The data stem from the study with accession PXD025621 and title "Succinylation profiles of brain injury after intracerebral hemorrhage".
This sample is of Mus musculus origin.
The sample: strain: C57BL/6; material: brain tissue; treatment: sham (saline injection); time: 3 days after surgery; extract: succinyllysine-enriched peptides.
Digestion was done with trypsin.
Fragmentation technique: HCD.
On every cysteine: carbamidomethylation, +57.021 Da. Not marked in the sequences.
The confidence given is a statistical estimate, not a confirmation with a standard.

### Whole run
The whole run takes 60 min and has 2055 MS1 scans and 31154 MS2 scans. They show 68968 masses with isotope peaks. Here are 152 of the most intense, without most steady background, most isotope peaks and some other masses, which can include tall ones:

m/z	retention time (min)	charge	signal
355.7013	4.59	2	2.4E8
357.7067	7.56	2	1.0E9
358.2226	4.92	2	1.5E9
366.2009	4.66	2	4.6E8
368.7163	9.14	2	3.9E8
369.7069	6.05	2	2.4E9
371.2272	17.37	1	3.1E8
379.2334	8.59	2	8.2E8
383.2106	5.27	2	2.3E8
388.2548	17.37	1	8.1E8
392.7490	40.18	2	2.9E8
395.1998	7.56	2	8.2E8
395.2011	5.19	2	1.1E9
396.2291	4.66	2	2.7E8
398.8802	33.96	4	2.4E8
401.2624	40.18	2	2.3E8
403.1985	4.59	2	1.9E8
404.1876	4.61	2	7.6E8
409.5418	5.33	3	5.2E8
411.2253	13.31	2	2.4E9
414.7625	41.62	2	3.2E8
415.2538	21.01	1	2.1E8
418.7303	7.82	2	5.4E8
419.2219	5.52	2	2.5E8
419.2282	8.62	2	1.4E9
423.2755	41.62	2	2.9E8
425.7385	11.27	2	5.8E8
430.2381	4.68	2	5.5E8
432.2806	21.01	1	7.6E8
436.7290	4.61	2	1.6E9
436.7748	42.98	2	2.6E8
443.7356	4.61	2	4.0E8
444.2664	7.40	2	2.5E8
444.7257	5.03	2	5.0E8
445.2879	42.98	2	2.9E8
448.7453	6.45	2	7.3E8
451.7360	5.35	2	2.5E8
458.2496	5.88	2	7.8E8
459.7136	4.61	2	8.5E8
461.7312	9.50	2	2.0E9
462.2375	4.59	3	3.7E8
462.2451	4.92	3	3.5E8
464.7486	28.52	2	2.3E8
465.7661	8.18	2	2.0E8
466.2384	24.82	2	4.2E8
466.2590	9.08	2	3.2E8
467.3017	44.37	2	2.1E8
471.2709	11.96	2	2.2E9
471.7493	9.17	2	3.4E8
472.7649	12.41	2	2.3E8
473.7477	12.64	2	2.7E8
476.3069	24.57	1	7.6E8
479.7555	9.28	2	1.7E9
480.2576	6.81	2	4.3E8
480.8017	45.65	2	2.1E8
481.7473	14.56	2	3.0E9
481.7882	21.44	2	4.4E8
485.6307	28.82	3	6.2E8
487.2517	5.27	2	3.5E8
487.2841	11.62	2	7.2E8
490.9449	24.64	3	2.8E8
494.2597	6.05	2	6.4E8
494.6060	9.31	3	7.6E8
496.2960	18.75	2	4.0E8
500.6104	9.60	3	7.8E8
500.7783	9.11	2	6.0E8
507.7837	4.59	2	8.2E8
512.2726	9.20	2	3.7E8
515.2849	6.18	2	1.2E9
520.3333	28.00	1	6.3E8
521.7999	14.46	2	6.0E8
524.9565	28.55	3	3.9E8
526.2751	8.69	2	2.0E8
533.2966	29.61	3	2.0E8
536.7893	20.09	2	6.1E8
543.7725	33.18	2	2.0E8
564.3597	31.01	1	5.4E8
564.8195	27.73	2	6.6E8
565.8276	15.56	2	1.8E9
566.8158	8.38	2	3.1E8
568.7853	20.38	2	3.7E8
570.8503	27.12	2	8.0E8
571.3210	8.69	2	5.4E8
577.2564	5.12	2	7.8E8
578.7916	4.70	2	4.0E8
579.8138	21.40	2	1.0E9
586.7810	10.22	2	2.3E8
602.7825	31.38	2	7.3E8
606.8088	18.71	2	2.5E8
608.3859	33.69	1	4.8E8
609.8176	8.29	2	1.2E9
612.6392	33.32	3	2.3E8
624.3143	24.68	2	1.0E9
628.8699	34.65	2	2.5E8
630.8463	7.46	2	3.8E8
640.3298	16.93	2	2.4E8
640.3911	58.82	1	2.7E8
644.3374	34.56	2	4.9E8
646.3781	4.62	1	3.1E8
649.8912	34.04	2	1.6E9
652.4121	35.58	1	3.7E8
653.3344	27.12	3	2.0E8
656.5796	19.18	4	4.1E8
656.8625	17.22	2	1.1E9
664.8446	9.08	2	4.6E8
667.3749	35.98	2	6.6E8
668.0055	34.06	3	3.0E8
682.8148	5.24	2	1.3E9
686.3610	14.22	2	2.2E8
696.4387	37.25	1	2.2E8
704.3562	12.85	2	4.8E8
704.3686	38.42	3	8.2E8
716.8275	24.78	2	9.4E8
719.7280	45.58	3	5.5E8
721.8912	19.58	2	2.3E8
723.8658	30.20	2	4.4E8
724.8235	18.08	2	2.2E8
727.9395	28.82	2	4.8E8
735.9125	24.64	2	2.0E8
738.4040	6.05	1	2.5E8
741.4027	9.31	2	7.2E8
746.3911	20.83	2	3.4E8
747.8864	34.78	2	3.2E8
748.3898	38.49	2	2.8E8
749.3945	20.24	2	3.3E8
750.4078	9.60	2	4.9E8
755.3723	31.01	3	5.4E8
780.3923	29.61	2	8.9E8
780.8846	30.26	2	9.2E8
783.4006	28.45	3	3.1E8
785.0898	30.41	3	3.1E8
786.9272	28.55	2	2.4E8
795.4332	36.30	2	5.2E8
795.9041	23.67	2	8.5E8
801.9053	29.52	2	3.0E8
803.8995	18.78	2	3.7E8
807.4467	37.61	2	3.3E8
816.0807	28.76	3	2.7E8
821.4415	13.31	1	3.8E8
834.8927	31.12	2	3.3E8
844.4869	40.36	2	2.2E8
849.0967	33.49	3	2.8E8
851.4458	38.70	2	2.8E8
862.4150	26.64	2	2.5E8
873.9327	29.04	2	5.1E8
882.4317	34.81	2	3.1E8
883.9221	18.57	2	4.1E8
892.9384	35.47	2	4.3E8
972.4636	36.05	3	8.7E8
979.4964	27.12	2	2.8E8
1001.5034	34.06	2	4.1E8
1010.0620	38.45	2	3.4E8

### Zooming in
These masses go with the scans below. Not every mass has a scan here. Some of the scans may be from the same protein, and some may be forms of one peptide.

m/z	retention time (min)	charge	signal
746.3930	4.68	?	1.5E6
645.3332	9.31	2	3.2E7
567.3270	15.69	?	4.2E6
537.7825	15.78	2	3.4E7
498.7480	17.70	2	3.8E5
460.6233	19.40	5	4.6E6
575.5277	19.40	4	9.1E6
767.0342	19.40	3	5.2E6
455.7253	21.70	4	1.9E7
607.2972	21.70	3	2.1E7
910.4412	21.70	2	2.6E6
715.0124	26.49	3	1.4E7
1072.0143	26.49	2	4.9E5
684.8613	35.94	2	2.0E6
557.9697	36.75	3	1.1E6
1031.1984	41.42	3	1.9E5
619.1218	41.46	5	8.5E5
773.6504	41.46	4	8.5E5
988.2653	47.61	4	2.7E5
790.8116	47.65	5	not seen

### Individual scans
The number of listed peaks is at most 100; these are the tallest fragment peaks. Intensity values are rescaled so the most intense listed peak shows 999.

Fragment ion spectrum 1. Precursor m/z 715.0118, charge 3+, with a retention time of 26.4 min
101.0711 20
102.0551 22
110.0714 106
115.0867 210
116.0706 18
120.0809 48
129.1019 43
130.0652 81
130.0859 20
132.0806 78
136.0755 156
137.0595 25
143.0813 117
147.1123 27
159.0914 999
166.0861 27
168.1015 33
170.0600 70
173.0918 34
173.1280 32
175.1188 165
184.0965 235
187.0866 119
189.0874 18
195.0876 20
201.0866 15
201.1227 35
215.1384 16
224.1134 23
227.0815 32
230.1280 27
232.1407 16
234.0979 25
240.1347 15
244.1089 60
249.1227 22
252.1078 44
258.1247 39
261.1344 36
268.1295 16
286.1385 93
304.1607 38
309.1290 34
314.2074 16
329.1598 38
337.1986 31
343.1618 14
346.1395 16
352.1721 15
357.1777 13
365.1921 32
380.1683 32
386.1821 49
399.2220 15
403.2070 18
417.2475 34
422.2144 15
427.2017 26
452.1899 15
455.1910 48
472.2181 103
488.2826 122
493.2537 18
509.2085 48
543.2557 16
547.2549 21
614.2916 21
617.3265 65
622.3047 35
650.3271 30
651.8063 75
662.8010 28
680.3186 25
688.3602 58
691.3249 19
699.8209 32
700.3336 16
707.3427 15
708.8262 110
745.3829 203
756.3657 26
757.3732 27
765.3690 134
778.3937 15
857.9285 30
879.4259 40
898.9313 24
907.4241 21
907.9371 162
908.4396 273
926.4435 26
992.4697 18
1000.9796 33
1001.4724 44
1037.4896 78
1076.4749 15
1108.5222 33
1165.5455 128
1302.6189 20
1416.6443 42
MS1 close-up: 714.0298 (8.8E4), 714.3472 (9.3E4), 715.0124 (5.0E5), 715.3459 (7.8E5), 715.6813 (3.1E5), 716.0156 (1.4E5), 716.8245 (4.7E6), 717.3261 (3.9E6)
Assignments:
175.1188  y1
304.1607  y2
417.2475  y3
488.2826  y4
617.3265  y5
688.3602  y6
745.3829  y7
908.4396  y8
1037.4896  y9
1108.5222  y10
1165.5455  y11
651.8063  y12++
680.3186  y13++
1416.6443  y14
708.8262  y14++
765.3690  y15++
879.4259  y16++
907.9371  y17++
1000.9796  y18++
143.0813  b2
329.1598  b3
386.1821  b4
614.2916  b5
699.8209  b13++
756.3657  y15-H2O++
898.9313  y17-H2O++
992.4697  y18-NH3++
115.0867  a2
173.0918  int. AE-CO
195.0876  int. GH
201.0866  int. AE
230.1280  int. AW-CO
244.1089  int. WG
252.1078  int. GGH
258.1247  int. AW
286.1385  int. GK[Succinyl]
309.1290  int. GGHG
365.1921  int. IGGH
399.2220  int. GK[Succinyl]I
472.2181  int. WGK[Succinyl]
543.2557  int. AWGK[Succinyl]
102.0551  Imm-E
110.0714  Imm-H
136.0755  Imm-Y
159.0914  Imm-W
1001.4724  y18++ M+1
Top hit: AAWGK[Succinyl]IGGHGAEYGAEALER, probability 99%

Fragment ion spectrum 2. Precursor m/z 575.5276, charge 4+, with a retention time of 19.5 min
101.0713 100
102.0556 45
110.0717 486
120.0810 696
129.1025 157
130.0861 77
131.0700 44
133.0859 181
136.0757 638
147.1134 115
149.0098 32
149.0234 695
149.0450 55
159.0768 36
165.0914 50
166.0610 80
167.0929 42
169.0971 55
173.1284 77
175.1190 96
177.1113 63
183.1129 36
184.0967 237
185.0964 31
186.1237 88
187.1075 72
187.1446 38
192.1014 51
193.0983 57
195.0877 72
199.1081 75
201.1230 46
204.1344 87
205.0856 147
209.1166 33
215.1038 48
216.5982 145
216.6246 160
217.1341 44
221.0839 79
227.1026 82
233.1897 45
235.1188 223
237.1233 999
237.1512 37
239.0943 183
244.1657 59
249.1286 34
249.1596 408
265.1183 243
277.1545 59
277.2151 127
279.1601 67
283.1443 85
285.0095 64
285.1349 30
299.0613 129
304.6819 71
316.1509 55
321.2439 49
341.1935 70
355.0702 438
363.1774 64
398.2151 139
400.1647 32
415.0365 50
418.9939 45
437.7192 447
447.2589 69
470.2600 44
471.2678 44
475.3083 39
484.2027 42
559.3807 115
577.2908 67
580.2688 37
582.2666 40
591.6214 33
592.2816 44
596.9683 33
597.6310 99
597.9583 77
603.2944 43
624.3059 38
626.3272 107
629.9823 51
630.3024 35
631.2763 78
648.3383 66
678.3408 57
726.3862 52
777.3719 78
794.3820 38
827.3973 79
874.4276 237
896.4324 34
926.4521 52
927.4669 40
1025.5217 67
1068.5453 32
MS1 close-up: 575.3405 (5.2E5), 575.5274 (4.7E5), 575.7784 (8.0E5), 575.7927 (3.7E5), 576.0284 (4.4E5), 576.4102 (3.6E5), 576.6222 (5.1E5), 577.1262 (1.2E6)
Assignments:
147.1134  y1
204.1344  y2
341.1935  y3
398.2151  y4
626.3272  y5
1068.5453  y10
827.3973  y15++
265.1183  b2
129.1025  y1-H2O
130.0861  y1-NH3
186.1237  y2-H2O
187.1075  y2-NH3
237.1233  a2
400.1647  int. HFD
101.0713  Imm-Q
110.0717  Imm-H
120.0810  Imm-F
136.0757  Imm-Y
Top hit: TYFPHFDVSHGSAQVK[Succinyl]GHGK, probability 99%

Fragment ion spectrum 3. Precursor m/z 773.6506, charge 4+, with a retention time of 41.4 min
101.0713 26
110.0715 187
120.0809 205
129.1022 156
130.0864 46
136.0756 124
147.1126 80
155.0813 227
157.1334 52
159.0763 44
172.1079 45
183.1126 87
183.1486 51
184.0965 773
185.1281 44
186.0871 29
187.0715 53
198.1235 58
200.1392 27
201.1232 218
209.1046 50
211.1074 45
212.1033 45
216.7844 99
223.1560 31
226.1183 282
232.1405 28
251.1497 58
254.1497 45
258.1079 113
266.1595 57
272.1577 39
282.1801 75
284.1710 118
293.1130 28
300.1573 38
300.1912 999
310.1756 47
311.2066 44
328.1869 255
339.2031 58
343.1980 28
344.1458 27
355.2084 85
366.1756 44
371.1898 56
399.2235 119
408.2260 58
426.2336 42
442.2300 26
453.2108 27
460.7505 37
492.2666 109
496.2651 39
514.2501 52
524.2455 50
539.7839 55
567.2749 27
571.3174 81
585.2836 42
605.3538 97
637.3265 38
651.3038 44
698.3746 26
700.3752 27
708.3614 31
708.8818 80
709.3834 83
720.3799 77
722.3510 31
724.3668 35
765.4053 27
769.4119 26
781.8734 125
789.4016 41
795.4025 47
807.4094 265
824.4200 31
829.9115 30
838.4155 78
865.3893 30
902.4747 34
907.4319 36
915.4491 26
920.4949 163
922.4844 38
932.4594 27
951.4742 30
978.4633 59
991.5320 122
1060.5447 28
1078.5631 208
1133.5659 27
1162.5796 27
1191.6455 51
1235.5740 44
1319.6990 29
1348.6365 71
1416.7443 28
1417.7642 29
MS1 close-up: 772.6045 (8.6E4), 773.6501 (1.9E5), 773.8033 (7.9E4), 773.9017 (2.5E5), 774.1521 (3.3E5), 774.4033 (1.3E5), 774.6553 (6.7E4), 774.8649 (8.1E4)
Assignments:
147.1126  y1
284.1710  y2
355.2084  y3
492.2666  y4
605.3538  y5
720.3799  y6
807.4094  y7
920.4949  y8
460.7505  y8++
991.5320  y9
496.2651  y9++
1078.5631  y10
539.7839  y10++
1191.6455  y11
1319.6990  y13
1416.7443  y14
708.8818  y14++
328.1869  b2
399.2235  b3
514.2501  b4
585.2836  b5
698.3746  b6
769.4119  b7
442.2300  b8++
724.3668  b14++
781.8734  b15++
838.4155  b16++
915.4491  b18++
129.1022  y1-H2O
130.0864  y1-NH3
266.1595  y2-H2O
789.4016  y7-H2O
902.4747  y8-H2O
1060.5447  y10-H2O
700.3752  y14-NH3++
310.1756  b2-H2O
567.2749  b5-H2O
829.9115  b16-NH3++
201.1232  a1
300.1912  a2
155.0813  int. PG
157.1334  int. AL-CO
159.0763  int. SA
185.1281  int. AL
186.0871  int. AN
187.0715  int. AD
209.1046  int. HA
223.1560  int. HL-CO
226.1183  int. PGA
251.1497  int. HL
254.1497  int. ALS-H2O
258.1079  int. ADA
272.1577  int. ALS
300.1573  int. DAL
339.2031  int. LPGA
343.1980  int. ALSA
344.1458  int. LDD
366.1756  int. HLD
371.1898  int. ADAL
426.2336  int. PGALS
453.2108  int. SDLH
110.0715  Imm-H
709.3834  y14++ M+1
Top hit: K[Succinyl]VADALANAAGHLDDLPGALSALSDLHAHK, probability 99%

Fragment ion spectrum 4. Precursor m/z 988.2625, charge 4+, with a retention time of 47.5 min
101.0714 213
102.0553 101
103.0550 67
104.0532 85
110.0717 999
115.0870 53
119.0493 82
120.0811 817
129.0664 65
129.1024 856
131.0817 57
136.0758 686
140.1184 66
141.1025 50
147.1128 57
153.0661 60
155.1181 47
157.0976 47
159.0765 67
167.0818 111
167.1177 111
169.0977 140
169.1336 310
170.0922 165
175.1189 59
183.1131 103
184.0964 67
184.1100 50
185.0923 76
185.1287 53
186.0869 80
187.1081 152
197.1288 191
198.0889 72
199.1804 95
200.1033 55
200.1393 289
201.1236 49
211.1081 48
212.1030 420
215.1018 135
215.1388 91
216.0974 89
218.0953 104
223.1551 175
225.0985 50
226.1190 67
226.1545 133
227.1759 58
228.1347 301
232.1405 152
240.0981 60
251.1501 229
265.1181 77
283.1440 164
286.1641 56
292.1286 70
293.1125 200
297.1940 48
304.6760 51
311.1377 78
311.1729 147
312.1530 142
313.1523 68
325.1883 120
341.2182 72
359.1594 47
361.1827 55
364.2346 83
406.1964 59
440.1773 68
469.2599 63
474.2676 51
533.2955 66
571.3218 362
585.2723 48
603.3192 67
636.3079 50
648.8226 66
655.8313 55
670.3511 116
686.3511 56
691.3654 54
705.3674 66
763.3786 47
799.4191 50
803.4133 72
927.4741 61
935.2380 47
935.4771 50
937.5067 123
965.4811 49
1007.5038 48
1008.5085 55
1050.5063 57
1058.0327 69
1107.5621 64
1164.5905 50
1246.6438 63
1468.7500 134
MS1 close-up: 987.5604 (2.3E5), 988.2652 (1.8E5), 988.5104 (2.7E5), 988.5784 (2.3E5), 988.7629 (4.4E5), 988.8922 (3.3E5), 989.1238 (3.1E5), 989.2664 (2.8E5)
Assignments:
147.1128  y1
533.2955  y5
670.3511  y6
937.5067  y9
469.2599  y9++
686.3511  y13++
1468.7500  y14
803.4133  y15++
1007.5038  y19++
1058.0327  y20++
1107.5621  y21++
215.1018  b2
312.1530  b3
129.1024  y1-H2O
1164.5905  b20-NH3++
187.1081  a2
311.1729  int. PVN
110.0717  Imm-H
120.0811  Imm-F
Top hit: VDPVNFK[Succinyl]LLSHCLLVTLASHHPADFTPAVHASLDK, probability 90%

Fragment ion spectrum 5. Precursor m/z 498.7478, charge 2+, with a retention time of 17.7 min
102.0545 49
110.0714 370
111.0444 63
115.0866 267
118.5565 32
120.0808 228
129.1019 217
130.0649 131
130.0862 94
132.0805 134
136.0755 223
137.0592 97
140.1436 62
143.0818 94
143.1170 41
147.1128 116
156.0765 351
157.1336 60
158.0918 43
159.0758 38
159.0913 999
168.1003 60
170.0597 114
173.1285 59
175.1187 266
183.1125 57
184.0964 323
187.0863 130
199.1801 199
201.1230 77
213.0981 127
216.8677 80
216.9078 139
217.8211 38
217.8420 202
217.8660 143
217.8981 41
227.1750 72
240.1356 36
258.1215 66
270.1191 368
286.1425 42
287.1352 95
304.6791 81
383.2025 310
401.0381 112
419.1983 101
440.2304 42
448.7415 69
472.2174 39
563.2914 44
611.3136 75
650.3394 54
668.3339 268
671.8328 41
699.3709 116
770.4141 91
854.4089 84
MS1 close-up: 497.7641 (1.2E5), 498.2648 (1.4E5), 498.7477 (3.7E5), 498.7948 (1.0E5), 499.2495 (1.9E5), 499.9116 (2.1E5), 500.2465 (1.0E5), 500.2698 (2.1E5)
Assignments:
156.0765  y1
213.0981  y2
270.1191  y3
383.2025  y4
611.3136  y5
668.3339  y6
854.4089  y7
143.0818  b2
419.1983  y7-NH3++
115.0866  a2
258.1215  int. AW
472.2174  int. WGK[Succinyl]
110.0714  Imm-H
159.0913  Imm-W
Top hit: AAWGK[Succinyl]IGGH, probability 90%

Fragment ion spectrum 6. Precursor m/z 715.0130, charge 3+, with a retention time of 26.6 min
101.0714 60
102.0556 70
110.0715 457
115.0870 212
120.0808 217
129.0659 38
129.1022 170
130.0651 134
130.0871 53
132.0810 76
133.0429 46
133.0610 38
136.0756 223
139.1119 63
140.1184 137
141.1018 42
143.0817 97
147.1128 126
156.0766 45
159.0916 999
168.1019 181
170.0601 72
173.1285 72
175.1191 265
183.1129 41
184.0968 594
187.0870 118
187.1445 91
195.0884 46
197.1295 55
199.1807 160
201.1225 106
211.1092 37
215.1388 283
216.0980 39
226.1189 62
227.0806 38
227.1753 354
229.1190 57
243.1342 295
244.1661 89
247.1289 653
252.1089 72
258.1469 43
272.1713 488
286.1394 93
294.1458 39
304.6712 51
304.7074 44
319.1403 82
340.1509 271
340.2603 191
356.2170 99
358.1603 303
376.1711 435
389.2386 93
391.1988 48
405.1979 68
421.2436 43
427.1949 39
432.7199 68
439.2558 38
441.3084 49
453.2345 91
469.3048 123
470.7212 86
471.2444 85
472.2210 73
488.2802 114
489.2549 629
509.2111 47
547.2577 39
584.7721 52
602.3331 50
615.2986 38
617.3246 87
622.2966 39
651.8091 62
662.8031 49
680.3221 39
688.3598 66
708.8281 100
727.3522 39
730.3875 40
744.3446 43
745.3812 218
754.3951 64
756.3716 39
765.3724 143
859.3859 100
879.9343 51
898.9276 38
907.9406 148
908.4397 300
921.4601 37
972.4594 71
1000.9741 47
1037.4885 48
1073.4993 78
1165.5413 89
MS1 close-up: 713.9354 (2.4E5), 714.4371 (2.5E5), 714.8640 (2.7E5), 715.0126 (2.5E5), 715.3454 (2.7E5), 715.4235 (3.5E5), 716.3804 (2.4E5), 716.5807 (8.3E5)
The same precursor as scan 1 and at about the same time. Shared peaks include scan 1's y9, y11, y12++, y13++, y14++, y15++, y17++ and y18++.
Assignments:
175.1191  y1
488.2802  y4
617.3246  y5
688.3598  y6
745.3812  y7
908.4397  y8
1037.4885  y9
1165.5413  y11
651.8091  y12++
680.3221  y13++
708.8281  y14++
765.3724  y15++
907.9406  y17++
1000.9741  y18++
143.0817  b2
756.3716  y15-H2O++
898.9276  y17-H2O++
115.0870  a2
252.1089  int. GGH
472.2210  int. WGK[Succinyl]
102.0556  Imm-E
110.0715  Imm-H
136.0756  Imm-Y
159.0916  Imm-W
Top hit: AAWGK[Succinyl]IGGHGAEYGAEALER, probability 99%

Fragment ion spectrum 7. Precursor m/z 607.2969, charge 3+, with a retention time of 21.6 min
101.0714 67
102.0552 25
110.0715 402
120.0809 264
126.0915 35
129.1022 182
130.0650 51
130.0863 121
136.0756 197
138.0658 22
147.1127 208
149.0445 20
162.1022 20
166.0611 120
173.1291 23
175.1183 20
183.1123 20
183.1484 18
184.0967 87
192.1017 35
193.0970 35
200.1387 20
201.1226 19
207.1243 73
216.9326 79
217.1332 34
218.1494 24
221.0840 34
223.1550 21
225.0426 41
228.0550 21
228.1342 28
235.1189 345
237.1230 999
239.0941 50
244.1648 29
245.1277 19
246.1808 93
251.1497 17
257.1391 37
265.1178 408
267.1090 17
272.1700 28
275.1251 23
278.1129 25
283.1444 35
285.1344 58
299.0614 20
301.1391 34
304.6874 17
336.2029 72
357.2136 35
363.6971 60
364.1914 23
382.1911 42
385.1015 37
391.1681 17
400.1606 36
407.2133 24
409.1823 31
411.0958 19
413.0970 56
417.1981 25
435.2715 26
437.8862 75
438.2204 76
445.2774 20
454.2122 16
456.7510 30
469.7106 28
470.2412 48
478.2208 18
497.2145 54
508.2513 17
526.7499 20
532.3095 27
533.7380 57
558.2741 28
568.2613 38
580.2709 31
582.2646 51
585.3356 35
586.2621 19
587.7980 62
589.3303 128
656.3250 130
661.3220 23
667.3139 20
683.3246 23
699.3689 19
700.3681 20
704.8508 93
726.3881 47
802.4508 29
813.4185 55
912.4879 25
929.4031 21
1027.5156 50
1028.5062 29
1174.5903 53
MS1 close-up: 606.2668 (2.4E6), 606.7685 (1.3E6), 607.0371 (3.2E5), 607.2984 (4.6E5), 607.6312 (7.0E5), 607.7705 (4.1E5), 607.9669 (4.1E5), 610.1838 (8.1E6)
Against scan 2, this peptide measures about 479.21 Da lighter. Shared peaks include that scan's b2 and y1. Moved by the same mass, divided by the ion's charge: that scan's y10 to 589.3303 (y6 here), y15++ to 587.7980 (y11++ here).
Assignments:
147.1127  y1
246.1808  y2
445.2774  y4
532.3095  y5
589.3303  y6
726.3881  y7
363.6971  y7++
813.4185  y8
407.2133  y8++
912.4879  y9
456.7510  y9++
1027.5156  y10
1174.5903  y11
587.7980  y11++
656.3250  y12++
704.8508  y13++
265.1178  b2
129.1022  y1-H2O
130.0863  y1-NH3
357.2136  y3-NH3
237.1230  a2
200.1387  int. QV-CO
207.1243  int. PH-CO
217.1332  int. FP-CO
228.1342  int. QV
235.1189  int. PH
245.1277  int. FP
257.1391  int. HF-CO
285.1344  int. HF
400.1606  int. HFD
497.2145  int. PHFD
101.0714  Imm-Q
110.0715  Imm-H
120.0809  Imm-F
136.0756  Imm-Y
Top hit: TYFPHFDVSHGSAQVK, probability 99%

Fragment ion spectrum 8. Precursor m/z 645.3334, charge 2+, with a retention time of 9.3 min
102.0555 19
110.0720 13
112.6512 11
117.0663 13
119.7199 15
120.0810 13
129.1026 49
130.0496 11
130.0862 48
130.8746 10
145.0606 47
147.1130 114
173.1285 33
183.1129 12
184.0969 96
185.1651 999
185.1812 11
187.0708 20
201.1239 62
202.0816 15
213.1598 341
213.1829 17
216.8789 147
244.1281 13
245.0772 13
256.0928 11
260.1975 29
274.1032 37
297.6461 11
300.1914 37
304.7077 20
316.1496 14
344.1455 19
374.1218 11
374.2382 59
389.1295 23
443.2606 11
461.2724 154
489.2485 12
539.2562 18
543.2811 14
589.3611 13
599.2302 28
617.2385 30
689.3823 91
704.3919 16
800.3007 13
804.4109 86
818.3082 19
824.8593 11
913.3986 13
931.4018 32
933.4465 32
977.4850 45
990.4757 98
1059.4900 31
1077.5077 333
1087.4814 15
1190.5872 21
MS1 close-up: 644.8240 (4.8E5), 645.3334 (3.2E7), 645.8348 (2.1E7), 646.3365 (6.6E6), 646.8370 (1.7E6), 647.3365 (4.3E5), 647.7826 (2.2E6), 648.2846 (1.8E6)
Assignments:
147.1130  y1
260.1975  y2
374.2382  y3
461.2724  y4
689.3823  y5
804.4109  y6
933.4465  y7
990.4757  y8
1077.5077  y9
539.2562  y9++
1190.5872  y10
213.1598  b2
300.1914  b3
129.1026  y1-H2O
130.0862  y1-NH3
443.2606  y4-H2O
1059.4900  y9-H2O
185.1651  a2
117.0663  int. SG-CO
145.0606  int. SG
173.1285  int. LS-CO
183.1129  int. LS-H2O
187.0708  int. GE
201.1239  int. LS
202.0816  int. SN
245.0772  int. ED
256.0928  int. SGE-H2O
274.1032  int. SGE
316.1496  int. K[Succinyl]S
344.1455  int. DK[Succinyl]
389.1295  int. SGED
543.2811  int. K[Succinyl]SNI
102.0555  Imm-E
Top hit: VLSGEDK[Succinyl]SNIK, probability 99%

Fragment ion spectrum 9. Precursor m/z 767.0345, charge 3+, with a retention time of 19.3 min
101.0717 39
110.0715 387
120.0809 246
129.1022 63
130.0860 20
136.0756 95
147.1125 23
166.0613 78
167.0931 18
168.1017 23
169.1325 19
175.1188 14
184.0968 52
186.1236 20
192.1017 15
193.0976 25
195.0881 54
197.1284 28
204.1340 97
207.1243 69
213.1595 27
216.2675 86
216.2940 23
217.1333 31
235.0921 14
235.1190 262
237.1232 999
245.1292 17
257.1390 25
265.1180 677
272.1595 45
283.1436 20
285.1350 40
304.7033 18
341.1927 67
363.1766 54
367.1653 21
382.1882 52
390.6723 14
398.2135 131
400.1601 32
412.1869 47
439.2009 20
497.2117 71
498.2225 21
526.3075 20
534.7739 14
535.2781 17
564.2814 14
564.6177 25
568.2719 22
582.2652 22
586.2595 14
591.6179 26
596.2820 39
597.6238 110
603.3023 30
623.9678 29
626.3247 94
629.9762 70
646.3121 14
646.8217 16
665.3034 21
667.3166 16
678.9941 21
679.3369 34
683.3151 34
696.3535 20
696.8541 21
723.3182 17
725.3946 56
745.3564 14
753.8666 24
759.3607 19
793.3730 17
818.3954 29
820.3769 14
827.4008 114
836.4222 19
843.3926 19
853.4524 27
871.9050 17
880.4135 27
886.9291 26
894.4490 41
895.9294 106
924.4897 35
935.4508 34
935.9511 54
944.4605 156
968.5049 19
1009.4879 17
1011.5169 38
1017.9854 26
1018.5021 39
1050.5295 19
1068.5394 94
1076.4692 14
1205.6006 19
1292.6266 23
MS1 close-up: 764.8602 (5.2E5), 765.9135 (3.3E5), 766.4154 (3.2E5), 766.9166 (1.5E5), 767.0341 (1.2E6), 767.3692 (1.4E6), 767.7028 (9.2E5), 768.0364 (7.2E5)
The same neutral mass as scan 2, at another charge and at about the same time. The peaks in common include scan 2's b2, y1, y2, y3, y4, y5, y10 and y15++.
Assignments:
147.1125  y1
204.1340  y2
341.1927  y3
398.2135  y4
626.3247  y5
725.3946  y6
853.4524  y7
924.4897  y8
1011.5169  y9
1068.5394  y10
534.7739  y10++
1205.6006  y11
603.3023  y11++
1292.6266  y12
646.8217  y12++
696.3535  y13++
753.8666  y14++
827.4008  y15++
895.9294  y16++
944.4605  y17++
629.9762  y17+++
1017.9854  y18++
678.9941  y18+++
265.1180  b2
412.1869  b3
793.3730  b6
129.1022  y1-H2O
130.0860  y1-NH3
186.1236  y2-H2O
836.4222  y7-NH3
1050.5295  y10-H2O
745.3564  y14-NH3++
818.3954  y15-H2O++
886.9291  y16-H2O++
935.4508  y17-H2O++
935.9511  y17-NH3++
237.1232  a2
167.0931  int. HG-CO
195.0881  int. HG
207.1243  int. PH-CO
217.1333  int. FP-CO
235.1190  int. PH
245.1292  int. FP
257.1390  int. HF-CO
285.1350  int. HF
382.1882  int. FPH
400.1601  int. HFD
497.2117  int. PHFD
596.2820  int. PHFDV
683.3151  int. PHFDVS
101.0717  Imm-Q
110.0715  Imm-H
120.0809  Imm-F
136.0756  Imm-Y
535.2781  y10++ M+1
696.8541  y13++ M+1
Top hit: TYFPHFDVSHGSAQVK[Succinyl]GHGK, probability 99%

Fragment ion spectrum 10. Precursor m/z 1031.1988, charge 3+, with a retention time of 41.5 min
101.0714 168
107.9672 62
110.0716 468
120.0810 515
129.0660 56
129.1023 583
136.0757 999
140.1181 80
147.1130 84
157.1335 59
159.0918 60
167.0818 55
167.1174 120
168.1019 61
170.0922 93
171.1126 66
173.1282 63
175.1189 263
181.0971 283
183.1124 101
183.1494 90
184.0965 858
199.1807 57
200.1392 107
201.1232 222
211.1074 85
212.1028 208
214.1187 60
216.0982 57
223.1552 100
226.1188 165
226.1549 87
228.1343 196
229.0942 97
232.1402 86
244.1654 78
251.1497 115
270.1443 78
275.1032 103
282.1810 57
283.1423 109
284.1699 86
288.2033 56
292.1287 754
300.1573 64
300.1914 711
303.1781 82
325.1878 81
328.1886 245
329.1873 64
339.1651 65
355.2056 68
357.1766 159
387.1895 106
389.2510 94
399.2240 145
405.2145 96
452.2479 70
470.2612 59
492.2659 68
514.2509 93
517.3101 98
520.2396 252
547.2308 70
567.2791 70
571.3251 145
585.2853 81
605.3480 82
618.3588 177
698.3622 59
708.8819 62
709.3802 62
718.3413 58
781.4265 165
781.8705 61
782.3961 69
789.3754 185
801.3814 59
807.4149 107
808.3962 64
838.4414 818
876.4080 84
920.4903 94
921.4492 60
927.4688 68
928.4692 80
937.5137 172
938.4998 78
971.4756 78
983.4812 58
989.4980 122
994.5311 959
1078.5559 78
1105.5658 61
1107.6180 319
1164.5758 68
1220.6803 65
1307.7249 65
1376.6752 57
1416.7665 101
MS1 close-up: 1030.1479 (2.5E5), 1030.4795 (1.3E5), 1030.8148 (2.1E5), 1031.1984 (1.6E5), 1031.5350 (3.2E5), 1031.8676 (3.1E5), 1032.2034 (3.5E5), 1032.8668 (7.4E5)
Same neutral mass as scan 3, in a different charge state and at about the same time. The peaks in common include scan 3's y3, y4, y5, y7, y8, y10, y14 and y14++.
Assignments:
147.1130  y1
284.1699  y2
355.2056  y3
492.2659  y4
605.3480  y5
303.1781  y5++
807.4149  y7
920.4903  y8
1078.5559  y10
1416.7665  y14
708.8819  y14++
328.1886  b2
399.2240  b3
514.2509  b4
585.2853  b5
698.3622  b6
781.8705  b15++
129.1023  y1-H2O
928.4692  y18-NH3++
567.2791  b5-H2O
201.1232  a1
300.1914  a2
110.0716  Imm-H
709.3802  y14++ M+1
Top hit: K[Succinyl]VADALANAAGHLDDLPGALSALSDLHAHK, probability 99%

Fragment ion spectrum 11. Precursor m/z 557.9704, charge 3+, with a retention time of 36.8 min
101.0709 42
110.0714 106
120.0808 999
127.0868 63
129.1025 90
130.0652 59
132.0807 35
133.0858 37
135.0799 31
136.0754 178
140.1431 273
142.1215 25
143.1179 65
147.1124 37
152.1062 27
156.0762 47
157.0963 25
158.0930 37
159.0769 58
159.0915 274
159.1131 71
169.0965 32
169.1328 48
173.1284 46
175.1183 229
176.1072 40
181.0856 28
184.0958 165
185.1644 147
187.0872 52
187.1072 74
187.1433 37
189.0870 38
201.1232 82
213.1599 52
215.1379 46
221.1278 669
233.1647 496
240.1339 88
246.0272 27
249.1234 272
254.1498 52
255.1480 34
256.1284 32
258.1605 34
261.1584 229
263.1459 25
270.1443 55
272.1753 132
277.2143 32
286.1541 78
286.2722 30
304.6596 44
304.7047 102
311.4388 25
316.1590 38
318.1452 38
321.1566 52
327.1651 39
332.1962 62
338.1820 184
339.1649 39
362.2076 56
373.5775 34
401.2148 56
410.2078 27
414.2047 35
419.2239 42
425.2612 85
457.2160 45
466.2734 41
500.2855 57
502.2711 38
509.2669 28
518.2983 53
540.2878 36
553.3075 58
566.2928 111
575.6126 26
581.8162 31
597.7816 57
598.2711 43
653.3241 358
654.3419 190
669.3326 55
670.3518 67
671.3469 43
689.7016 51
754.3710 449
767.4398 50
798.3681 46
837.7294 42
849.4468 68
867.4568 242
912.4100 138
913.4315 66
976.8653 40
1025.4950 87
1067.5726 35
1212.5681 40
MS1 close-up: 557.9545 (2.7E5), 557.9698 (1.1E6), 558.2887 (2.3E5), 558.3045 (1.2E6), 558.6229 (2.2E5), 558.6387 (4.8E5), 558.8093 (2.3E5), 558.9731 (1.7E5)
Assignments:
175.1183  y1
338.1820  y2
566.2928  y3
653.3241  y4
327.1651  y4++
754.3710  y5
867.4568  y6
1067.5726  y8
261.1584  b2
332.1962  b3
419.2239  b4
518.2983  b5
158.0930  y1-NH3
321.1566  y2-NH3
849.4468  y6-H2O
401.2148  b4-H2O
500.2855  b5-H2O
233.1647  a2
159.0769  int. AS
159.1131  int. SV-CO
169.0965  int. SV-H2O
173.1284  int. TV-CO
185.1644  int. VL-CO
187.1072  int. SV
187.1433  int. LT-CO
189.0870  int. ST
201.1232  int. TV
213.1599  int. VL
215.1379  int. LT
120.0808  Imm-F
136.0754  Imm-Y
Top hit: FLASVSTVLTSK[Succinyl]YR, probability 50%; or FIASVSTVLTSK[Succinyl]YR, probability 50%
The I/L forms fit the peaks equally well.
Probably mixed in: TFLVWINEEDHLR (3+, m/z 557.95): b2 249.1234, b3 362.2076, y3 425.2612, y4 540.2878, y5 669.3326, y6 798.3681, y7 912.4100, y8 1025.4950

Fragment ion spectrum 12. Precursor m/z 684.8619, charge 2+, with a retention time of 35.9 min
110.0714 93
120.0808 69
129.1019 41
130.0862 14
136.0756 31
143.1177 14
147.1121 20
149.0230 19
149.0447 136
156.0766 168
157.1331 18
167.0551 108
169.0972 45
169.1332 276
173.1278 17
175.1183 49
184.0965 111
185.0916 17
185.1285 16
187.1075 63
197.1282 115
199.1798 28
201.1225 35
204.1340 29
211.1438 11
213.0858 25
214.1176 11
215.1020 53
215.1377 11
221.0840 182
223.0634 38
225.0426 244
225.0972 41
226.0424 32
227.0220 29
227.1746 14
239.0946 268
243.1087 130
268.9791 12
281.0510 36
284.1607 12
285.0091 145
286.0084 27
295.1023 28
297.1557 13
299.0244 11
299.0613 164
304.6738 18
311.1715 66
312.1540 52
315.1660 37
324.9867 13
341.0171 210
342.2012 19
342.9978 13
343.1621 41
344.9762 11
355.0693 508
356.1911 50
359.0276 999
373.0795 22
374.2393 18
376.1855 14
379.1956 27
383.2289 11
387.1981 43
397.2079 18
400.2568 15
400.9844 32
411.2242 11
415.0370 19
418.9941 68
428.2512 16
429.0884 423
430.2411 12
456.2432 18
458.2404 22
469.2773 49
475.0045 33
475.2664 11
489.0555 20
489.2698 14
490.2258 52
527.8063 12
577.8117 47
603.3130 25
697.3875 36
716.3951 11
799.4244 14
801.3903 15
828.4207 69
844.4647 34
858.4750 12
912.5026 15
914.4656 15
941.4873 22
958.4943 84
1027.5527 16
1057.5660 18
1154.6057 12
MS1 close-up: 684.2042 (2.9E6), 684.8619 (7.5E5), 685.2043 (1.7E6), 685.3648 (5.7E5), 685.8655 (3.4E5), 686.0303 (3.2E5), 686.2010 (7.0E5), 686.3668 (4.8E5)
Assignments:
156.0766  y1
243.1087  y2
356.1911  y3
469.2773  y4
697.3875  y5
844.4647  y6
958.4943  y7
1057.5660  y8
1154.6057  y9
577.8117  y9++
215.1020  b2
312.1540  b3
411.2242  b4
225.0972  y2-H2O
187.1075  a2
284.1607  a3
383.2289  a4
110.0714  Imm-H
120.0808  Imm-F
Top hit: VDPVNFK[Succinyl]LLSH, probability 90%

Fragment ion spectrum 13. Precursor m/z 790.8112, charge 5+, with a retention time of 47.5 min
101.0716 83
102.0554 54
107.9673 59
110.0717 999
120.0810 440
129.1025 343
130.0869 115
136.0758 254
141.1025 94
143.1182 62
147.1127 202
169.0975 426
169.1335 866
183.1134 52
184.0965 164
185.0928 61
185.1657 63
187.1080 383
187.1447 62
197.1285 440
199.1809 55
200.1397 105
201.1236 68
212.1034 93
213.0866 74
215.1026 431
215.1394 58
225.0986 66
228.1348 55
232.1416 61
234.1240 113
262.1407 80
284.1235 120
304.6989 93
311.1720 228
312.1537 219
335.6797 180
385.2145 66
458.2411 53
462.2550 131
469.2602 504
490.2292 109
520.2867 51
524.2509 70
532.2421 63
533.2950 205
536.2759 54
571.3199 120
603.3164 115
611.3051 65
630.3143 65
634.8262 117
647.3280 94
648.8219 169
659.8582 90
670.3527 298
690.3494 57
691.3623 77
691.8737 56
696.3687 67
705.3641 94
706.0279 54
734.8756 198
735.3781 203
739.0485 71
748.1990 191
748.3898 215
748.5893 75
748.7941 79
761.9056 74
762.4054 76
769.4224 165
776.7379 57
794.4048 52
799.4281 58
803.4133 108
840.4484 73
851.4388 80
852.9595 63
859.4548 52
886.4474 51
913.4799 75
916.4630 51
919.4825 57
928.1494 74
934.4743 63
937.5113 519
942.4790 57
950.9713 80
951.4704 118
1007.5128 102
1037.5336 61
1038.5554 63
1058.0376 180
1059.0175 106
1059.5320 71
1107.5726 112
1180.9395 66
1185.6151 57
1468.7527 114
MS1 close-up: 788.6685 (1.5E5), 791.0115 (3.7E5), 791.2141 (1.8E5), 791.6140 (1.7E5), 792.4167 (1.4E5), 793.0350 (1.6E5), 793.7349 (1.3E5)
The same neutral mass as scan 4, in a different charge state and at about the same time. The peaks in common include that scan's y6, y9, y9++, y14, y15++, y19++, y20++ and y21++.
Assignments:
147.1127  y1
262.1407  y2
462.2550  y4
533.2950  y5
670.3527  y6
335.6797  y6++
769.4224  y7
385.2145  y7++
937.5113  y9
469.2602  y9++
1038.5554  y10
1185.6151  y11
1468.7527  y14
734.8756  y14++
803.4133  y15++
950.9713  y18++
1007.5128  y19++
1058.0376  y20++
1107.5726  y21++
215.1026  b2
312.1537  b3
1037.5336  b27+++
129.1025  y1-H2O
130.0869  y1-NH3
794.4048  y15-H2O++
187.1080  a2
141.1025  int. PA-CO
169.0975  int. PA
169.1335  int. PV-CO
183.1134  int. LS-H2O
185.0928  int. DP-CO
187.1447  int. TL-CO
197.1285  int. PV
201.1236  int. LS
213.0866  int. DP
215.1394  int. TL
225.0986  int. SH
284.1235  int. PAD
311.1720  int. PVN
458.2411  int. PVNF
490.2292  int. NFK[Succinyl]
532.2421  int. PADFT
603.3164  int. NFK[Succinyl]L
110.0717  Imm-H
120.0810  Imm-F
735.3781  y14++ M+1
951.4704  y18++ M+1
Top hit: VDPVNFK[Succinyl]LLSHCLLVTLASHHPADFTPAVHASLDK, probability 99%

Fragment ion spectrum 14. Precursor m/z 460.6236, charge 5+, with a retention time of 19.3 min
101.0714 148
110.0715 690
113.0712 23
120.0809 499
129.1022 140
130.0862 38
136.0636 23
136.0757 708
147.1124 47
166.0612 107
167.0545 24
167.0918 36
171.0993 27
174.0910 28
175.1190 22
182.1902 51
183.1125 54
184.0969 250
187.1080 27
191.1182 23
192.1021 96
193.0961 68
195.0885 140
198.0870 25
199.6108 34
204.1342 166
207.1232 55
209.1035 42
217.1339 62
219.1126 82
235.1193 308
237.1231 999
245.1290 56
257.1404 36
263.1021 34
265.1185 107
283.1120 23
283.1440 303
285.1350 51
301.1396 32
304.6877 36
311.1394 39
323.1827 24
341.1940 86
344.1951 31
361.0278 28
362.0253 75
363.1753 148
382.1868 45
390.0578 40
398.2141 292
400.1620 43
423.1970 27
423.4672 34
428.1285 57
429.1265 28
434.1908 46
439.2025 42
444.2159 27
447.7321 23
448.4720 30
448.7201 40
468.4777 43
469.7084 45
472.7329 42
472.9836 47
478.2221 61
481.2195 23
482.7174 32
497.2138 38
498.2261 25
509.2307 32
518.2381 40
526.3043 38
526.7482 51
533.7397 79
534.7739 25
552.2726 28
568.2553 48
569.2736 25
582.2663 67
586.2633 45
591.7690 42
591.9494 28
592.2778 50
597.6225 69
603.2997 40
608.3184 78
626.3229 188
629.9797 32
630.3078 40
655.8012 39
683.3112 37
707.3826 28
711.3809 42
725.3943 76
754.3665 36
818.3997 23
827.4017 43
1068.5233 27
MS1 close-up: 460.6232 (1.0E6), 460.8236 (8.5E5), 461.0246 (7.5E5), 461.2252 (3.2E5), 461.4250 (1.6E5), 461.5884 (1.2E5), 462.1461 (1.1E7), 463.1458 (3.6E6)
Same neutral mass as scan 9, in a different charge state and at about the same time. The peaks in common include that scan's y3, y4, y5, y6, y10++, y11++, y15++ and y17+++.
Assignments:
147.1124  y1
204.1342  y2
341.1940  y3
171.0993  y3++
398.2141  y4
199.6108  y4++
626.3229  y5
725.3943  y6
534.7739  y10++
603.2997  y11++
827.4017  y15++
597.6225  y16+++
629.9797  y17+++
265.1185  b2
509.2307  b4
129.1022  y1-H2O
130.0862  y1-NH3
187.1080  y2-NH3
323.1827  y3-H2O
818.3997  y15-H2O++
237.1231  a2
167.0918  int. HG-CO
195.0885  int. HG
207.1232  int. PH-CO
217.1339  int. FP-CO
235.1193  int. PH
245.1290  int. FP
257.1404  int. HF-CO
263.1021  int. FD
283.1440  int. YF-CO
285.1350  int. HF
311.1394  int. YF
382.1868  int. FPH
400.1620  int. HFD
423.1970  int. K[Succinyl]GH
497.2138  int. PHFD
683.3112  int. PHFDVS
101.0714  Imm-Q
110.0715  Imm-H
120.0809  Imm-F
136.0757  Imm-Y
Top hit: TYFPHFDVSHGSAQVK[Succinyl]GHGK, probability 99%

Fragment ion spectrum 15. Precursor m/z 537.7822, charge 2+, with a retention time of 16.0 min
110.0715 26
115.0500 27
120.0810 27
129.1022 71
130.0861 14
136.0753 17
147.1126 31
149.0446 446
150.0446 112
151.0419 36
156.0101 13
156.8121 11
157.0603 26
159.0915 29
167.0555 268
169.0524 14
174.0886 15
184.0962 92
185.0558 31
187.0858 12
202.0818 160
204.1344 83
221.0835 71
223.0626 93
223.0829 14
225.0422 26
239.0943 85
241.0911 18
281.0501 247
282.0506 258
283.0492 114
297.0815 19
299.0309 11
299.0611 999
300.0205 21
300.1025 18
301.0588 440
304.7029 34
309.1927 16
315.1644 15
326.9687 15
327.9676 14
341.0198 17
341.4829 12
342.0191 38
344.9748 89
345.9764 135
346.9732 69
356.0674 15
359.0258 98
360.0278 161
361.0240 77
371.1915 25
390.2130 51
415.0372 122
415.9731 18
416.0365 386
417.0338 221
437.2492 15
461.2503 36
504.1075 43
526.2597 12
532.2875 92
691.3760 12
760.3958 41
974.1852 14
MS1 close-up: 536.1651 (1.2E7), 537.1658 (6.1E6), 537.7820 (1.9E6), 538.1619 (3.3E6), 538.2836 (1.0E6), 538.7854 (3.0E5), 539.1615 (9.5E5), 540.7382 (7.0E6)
Assignments:
147.1126  y1
204.1344  y2
390.2130  y3
461.2503  y4
532.2875  y5
760.3958  y6
437.2492  y7++
202.0818  b2
315.1644  b3
129.1022  y1-H2O
130.0861  y1-NH3
185.0558  b2-NH3
174.0886  a2
159.0915  Imm-W
Top hit: SNIK[Succinyl]AAWGK, probability 90%

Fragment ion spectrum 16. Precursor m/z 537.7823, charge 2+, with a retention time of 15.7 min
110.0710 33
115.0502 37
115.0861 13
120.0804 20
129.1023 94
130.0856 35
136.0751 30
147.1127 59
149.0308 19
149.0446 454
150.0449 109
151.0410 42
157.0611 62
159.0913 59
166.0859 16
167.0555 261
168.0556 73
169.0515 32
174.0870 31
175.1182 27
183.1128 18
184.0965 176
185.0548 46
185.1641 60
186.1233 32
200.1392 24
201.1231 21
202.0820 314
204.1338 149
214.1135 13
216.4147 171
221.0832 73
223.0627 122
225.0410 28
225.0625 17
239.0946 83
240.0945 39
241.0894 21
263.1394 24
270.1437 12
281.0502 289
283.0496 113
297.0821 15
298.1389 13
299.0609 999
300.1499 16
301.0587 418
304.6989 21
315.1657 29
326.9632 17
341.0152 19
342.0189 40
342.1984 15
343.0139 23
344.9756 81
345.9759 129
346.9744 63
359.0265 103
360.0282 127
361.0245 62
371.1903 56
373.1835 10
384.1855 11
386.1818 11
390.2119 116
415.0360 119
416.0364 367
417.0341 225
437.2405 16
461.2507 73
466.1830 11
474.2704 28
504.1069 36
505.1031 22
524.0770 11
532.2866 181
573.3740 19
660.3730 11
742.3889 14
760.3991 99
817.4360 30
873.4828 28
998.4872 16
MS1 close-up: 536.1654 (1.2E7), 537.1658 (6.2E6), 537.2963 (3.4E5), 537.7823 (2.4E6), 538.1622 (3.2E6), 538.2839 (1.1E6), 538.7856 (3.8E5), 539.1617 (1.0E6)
Same precursor as scan 15 and at about the same time. The peaks in common include scan 15's b3, y1, y2, y3, y4, y5, y6 and y7++.
Assignments:
147.1127  y1
204.1338  y2
390.2119  y3
461.2507  y4
532.2866  y5
760.3991  y6
873.4828  y7
437.2405  y7++
202.0820  b2
315.1657  b3
129.1023  y1-H2O
130.0856  y1-NH3
186.1233  y2-H2O
373.1835  y3-NH3
185.0548  b2-NH3
298.1389  b3-NH3
263.1394  b4-H2O++
174.0870  a2
159.0913  Imm-W
Top hit: SNIK[Succinyl]AAWGK, probability 99%

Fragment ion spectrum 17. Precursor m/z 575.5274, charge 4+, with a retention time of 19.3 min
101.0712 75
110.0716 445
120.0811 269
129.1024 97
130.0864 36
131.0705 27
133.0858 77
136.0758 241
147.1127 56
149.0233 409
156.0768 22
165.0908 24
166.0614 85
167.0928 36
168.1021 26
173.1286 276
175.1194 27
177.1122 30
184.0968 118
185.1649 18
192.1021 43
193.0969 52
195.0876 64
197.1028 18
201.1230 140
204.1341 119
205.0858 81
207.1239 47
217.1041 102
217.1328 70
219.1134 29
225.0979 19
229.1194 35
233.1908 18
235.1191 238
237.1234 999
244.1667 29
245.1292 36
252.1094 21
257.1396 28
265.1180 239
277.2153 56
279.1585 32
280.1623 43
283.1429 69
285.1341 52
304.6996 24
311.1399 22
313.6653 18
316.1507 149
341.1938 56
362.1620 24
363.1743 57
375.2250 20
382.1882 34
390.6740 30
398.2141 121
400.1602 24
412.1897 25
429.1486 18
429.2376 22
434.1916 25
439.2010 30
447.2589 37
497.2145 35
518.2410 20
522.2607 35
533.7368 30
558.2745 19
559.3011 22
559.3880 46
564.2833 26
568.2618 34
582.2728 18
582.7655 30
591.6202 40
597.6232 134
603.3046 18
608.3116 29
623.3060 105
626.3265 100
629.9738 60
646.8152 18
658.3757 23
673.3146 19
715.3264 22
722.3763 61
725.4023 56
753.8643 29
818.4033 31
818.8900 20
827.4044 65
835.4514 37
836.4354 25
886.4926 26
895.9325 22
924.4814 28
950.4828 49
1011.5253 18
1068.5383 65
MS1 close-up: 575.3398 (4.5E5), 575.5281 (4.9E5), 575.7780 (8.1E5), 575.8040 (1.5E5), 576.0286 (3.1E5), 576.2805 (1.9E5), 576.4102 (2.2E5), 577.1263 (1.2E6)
Same precursor as scan 2 and at about the same time. The peaks in common include that scan's b2, y1, y2, y3, y4, y5, y10 and y15++.
Assignments:
147.1127  y1
204.1341  y2
341.1938  y3
398.2141  y4
626.3265  y5
313.6653  y5++
725.4023  y6
924.4814  y8
1011.5253  y9
1068.5383  y10
603.3046  y11++
646.8152  y12++
753.8643  y14++
827.4044  y15++
895.9325  y16++
597.6232  y16+++
629.9738  y17+++
265.1180  b2
412.1897  b3
129.1024  y1-H2O
130.0864  y1-NH3
836.4354  y7-NH3
818.4033  y15-H2O++
818.8900  y15-NH3++
237.1234  a2
167.0928  int. HG-CO
195.0876  int. HG
197.1028  int. SH-CO
207.1239  int. PH-CO
217.1328  int. FP-CO
225.0979  int. SH
235.1191  int. PH
245.1292  int. FP
252.1094  int. GHG
257.1396  int. HF-CO
283.1429  int. YF-CO
285.1341  int. HF
311.1399  int. YF
382.1882  int. FPH
400.1602  int. HFD
497.2145  int. PHFD
101.0712  Imm-Q
110.0716  Imm-H
120.0811  Imm-F
136.0758  Imm-Y
Top hit: TYFPHFDVSHGSAQVK[Succinyl]GHGK, probability 99%

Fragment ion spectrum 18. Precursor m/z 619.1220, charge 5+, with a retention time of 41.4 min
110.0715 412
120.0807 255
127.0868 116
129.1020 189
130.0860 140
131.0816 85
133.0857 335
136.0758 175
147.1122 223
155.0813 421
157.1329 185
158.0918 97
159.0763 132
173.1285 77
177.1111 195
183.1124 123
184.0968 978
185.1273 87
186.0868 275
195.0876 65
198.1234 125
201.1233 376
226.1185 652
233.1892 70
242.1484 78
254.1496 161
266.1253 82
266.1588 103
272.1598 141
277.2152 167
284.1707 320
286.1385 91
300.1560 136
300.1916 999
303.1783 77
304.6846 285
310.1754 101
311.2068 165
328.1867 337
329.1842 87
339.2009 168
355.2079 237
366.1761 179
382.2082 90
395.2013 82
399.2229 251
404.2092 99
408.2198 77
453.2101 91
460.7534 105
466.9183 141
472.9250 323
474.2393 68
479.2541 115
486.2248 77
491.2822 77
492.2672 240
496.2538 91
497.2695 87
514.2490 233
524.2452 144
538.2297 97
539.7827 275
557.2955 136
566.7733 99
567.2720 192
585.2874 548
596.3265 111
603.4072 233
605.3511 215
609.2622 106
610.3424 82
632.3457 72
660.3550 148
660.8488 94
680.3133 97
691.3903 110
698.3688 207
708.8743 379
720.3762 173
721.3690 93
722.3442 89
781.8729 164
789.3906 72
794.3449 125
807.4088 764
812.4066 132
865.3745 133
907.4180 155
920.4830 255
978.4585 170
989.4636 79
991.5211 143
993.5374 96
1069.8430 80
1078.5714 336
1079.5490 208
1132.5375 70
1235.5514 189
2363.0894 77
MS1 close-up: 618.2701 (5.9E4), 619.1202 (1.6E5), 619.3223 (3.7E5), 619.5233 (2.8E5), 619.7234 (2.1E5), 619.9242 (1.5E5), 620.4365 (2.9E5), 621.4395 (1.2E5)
The same neutral mass as scan 3, in a different charge state and at about the same time. Shared peaks include scan 3's y6, y7, y8, y8++, y9, y10, y10++ and y14++.
Assignments:
147.1122  y1
284.1707  y2
355.2079  y3
492.2672  y4
605.3511  y5
303.1783  y5++
720.3762  y6
807.4088  y7
404.2092  y7++
920.4830  y8
460.7534  y8++
991.5211  y9
1078.5714  y10
539.7827  y10++
596.3265  y11++
660.3550  y13++
708.8743  y14++
472.9250  y14+++
328.1867  b2
399.2229  b3
514.2490  b4
585.2874  b5
698.3688  b6
781.8729  b15++
129.1020  y1-H2O
130.0860  y1-NH3
266.1588  y2-H2O
789.3906  y7-H2O
395.2013  y7-H2O++
310.1754  b2-H2O
567.2720  b5-H2O
201.1233  a1
300.1916  a2
557.2955  a5
127.0868  int. PG-CO
131.0816  int. SA-CO
155.0813  int. PG
157.1329  int. AL-CO
158.0918  int. AN-CO
159.0763  int. SA
185.1273  int. AL
186.0868  int. AN
195.0876  int. GH
226.1185  int. PGA
242.1484  int. GAL
254.1496  int. ALS-H2O
266.1253  int. AGH
272.1598  int. ALS
286.1385  int. VAD
300.1560  int. DAL
339.2009  int. LPGA
366.1761  int. HLD
453.2101  int. SDLH
497.2695  int. PGALSA
110.0715  Imm-H
Top hit: K[Succinyl]VADALANAAGHLDDLPGALSALSDLHAHK, probability 99%

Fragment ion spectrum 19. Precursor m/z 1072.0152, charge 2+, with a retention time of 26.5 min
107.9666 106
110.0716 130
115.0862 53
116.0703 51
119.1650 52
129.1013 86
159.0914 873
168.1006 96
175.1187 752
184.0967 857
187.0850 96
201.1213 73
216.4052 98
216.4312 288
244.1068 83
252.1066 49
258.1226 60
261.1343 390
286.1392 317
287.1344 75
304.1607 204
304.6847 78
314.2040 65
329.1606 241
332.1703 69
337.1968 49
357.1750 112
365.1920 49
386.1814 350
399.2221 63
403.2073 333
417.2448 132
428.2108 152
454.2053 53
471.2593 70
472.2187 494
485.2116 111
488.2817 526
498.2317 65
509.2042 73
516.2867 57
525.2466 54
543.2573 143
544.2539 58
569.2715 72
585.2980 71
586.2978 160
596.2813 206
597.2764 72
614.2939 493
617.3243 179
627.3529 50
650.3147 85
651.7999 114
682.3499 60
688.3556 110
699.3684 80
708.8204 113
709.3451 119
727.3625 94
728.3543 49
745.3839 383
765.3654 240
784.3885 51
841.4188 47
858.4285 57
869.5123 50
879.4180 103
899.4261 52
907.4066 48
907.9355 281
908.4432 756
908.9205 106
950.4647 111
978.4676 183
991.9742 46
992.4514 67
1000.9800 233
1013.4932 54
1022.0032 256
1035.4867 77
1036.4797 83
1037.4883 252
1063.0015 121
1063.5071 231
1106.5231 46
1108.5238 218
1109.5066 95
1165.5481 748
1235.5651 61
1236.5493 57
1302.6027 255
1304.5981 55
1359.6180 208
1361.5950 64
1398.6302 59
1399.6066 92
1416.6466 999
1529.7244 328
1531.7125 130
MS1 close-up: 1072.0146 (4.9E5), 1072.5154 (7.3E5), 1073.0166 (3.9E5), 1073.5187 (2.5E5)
The same neutral mass as scan 6, at another charge and at about the same time. The peaks in common include that scan's y8, y9, y11, y12++, y14++, y15++, y17++ and y18++.
Assignments:
175.1187  y1
304.1607  y2
417.2448  y3
488.2817  y4
617.3243  y5
688.3556  y6
745.3839  y7
908.4432  y8
1037.4883  y9
1108.5238  y10
1165.5481  y11
1302.6027  y12
651.7999  y12++
1359.6180  y13
1416.6466  y14
708.8204  y14++
1529.7244  y15
765.3654  y15++
879.4180  y16++
907.9355  y17++
1000.9800  y18++
1036.4797  y19++
329.1606  b3
386.1814  b4
614.2939  b5
784.3885  b7
841.4188  b8
978.4676  b9
1035.4867  b10
1106.5231  b11
1235.5651  b12
1398.6302  b13
287.1344  y2-NH3
471.2593  y4-NH3
727.3625  y7-H2O
728.3543  y7-NH3
1399.6066  y14-NH3
899.4261  y17-NH3++
991.9742  y18-H2O++
992.4514  y18-NH3++
596.2813  b5-H2O
597.2764  b5-NH3
115.0862  a2
586.2978  a5
1063.0015  p-H2O++
1063.5071  p-NH3++
244.1068  int. WG
252.1066  int. GGH
258.1226  int. AW
286.1392  int. GK[Succinyl]
365.1920  int. IGGH
399.2221  int. GK[Succinyl]I
472.2187  int. WGK[Succinyl]
543.2573  int. AWGK[Succinyl]
585.2980  int. WGK[Succinyl]I
110.0716  Imm-H
159.0914  Imm-W
Top hit: AAWGK[Succinyl]IGGHGAEYGAEALER, probability 99%

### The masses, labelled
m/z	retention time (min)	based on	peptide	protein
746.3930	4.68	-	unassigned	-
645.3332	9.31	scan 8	VLSGEDK[Succinyl]SNIK	Hba (or a close relative)
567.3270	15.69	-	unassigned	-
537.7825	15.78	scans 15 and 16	SNIK[Succinyl]AAWGK	Hba (or a close relative)
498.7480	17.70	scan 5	AAWGK[Succinyl]IGGH	Hba (or a close relative)
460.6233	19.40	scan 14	TYFPHFDVSHGSAQVK[Succinyl]GHGK	Hba (or a close relative)
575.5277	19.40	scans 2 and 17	TYFPHFDVSHGSAQVK[Succinyl]GHGK	Hba (or a close relative)
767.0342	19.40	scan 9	TYFPHFDVSHGSAQVK[Succinyl]GHGK	Hba (or a close relative)
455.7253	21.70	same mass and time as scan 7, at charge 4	TYFPHFDVSHGSAQVK	Hba (or a close relative)
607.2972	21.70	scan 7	TYFPHFDVSHGSAQVK	Hba (or a close relative)
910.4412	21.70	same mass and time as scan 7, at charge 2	TYFPHFDVSHGSAQVK	Hba (or a close relative)
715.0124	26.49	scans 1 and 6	AAWGK[Succinyl]IGGHGAEYGAEALER	Hba (or a close relative)
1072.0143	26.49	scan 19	AAWGK[Succinyl]IGGHGAEYGAEALER	Hba (or a close relative)
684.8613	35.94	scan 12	VDPVNFK[Succinyl]LLSH	Hba (or a close relative)
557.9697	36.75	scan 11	FLASVSTVLTSK[Succinyl]YR (I or L uncertain)	Hba (or a close relative)
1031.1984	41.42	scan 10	K[Succinyl]VADALANAAGHLDDLPGALSALSDLHAHK	a variant or close relative of Hba
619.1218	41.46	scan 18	K[Succinyl]VADALANAAGHLDDLPGALSALSDLHAHK	a variant or close relative of Hba
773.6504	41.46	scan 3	K[Succinyl]VADALANAAGHLDDLPGALSALSDLHAHK	a variant or close relative of Hba
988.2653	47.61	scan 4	VDPVNFK[Succinyl]LLSHCLLVTLASHHPADFTPAVHASLDK	Hba (or a close relative)
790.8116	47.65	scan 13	VDPVNFK[Succinyl]LLSHCLLVTLASHHPADFTPAVHASLDK	Hba (or a close relative)

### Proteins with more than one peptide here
- Scans 1, 2, 3, 4, 5, 6, 7, 8, 9, 10, 11, 12, 13, 14, 15, 16, 17, 18 and 19: 10 peptides of Hemoglobin subunit alpha (Hba, P01942) or of its close relatives.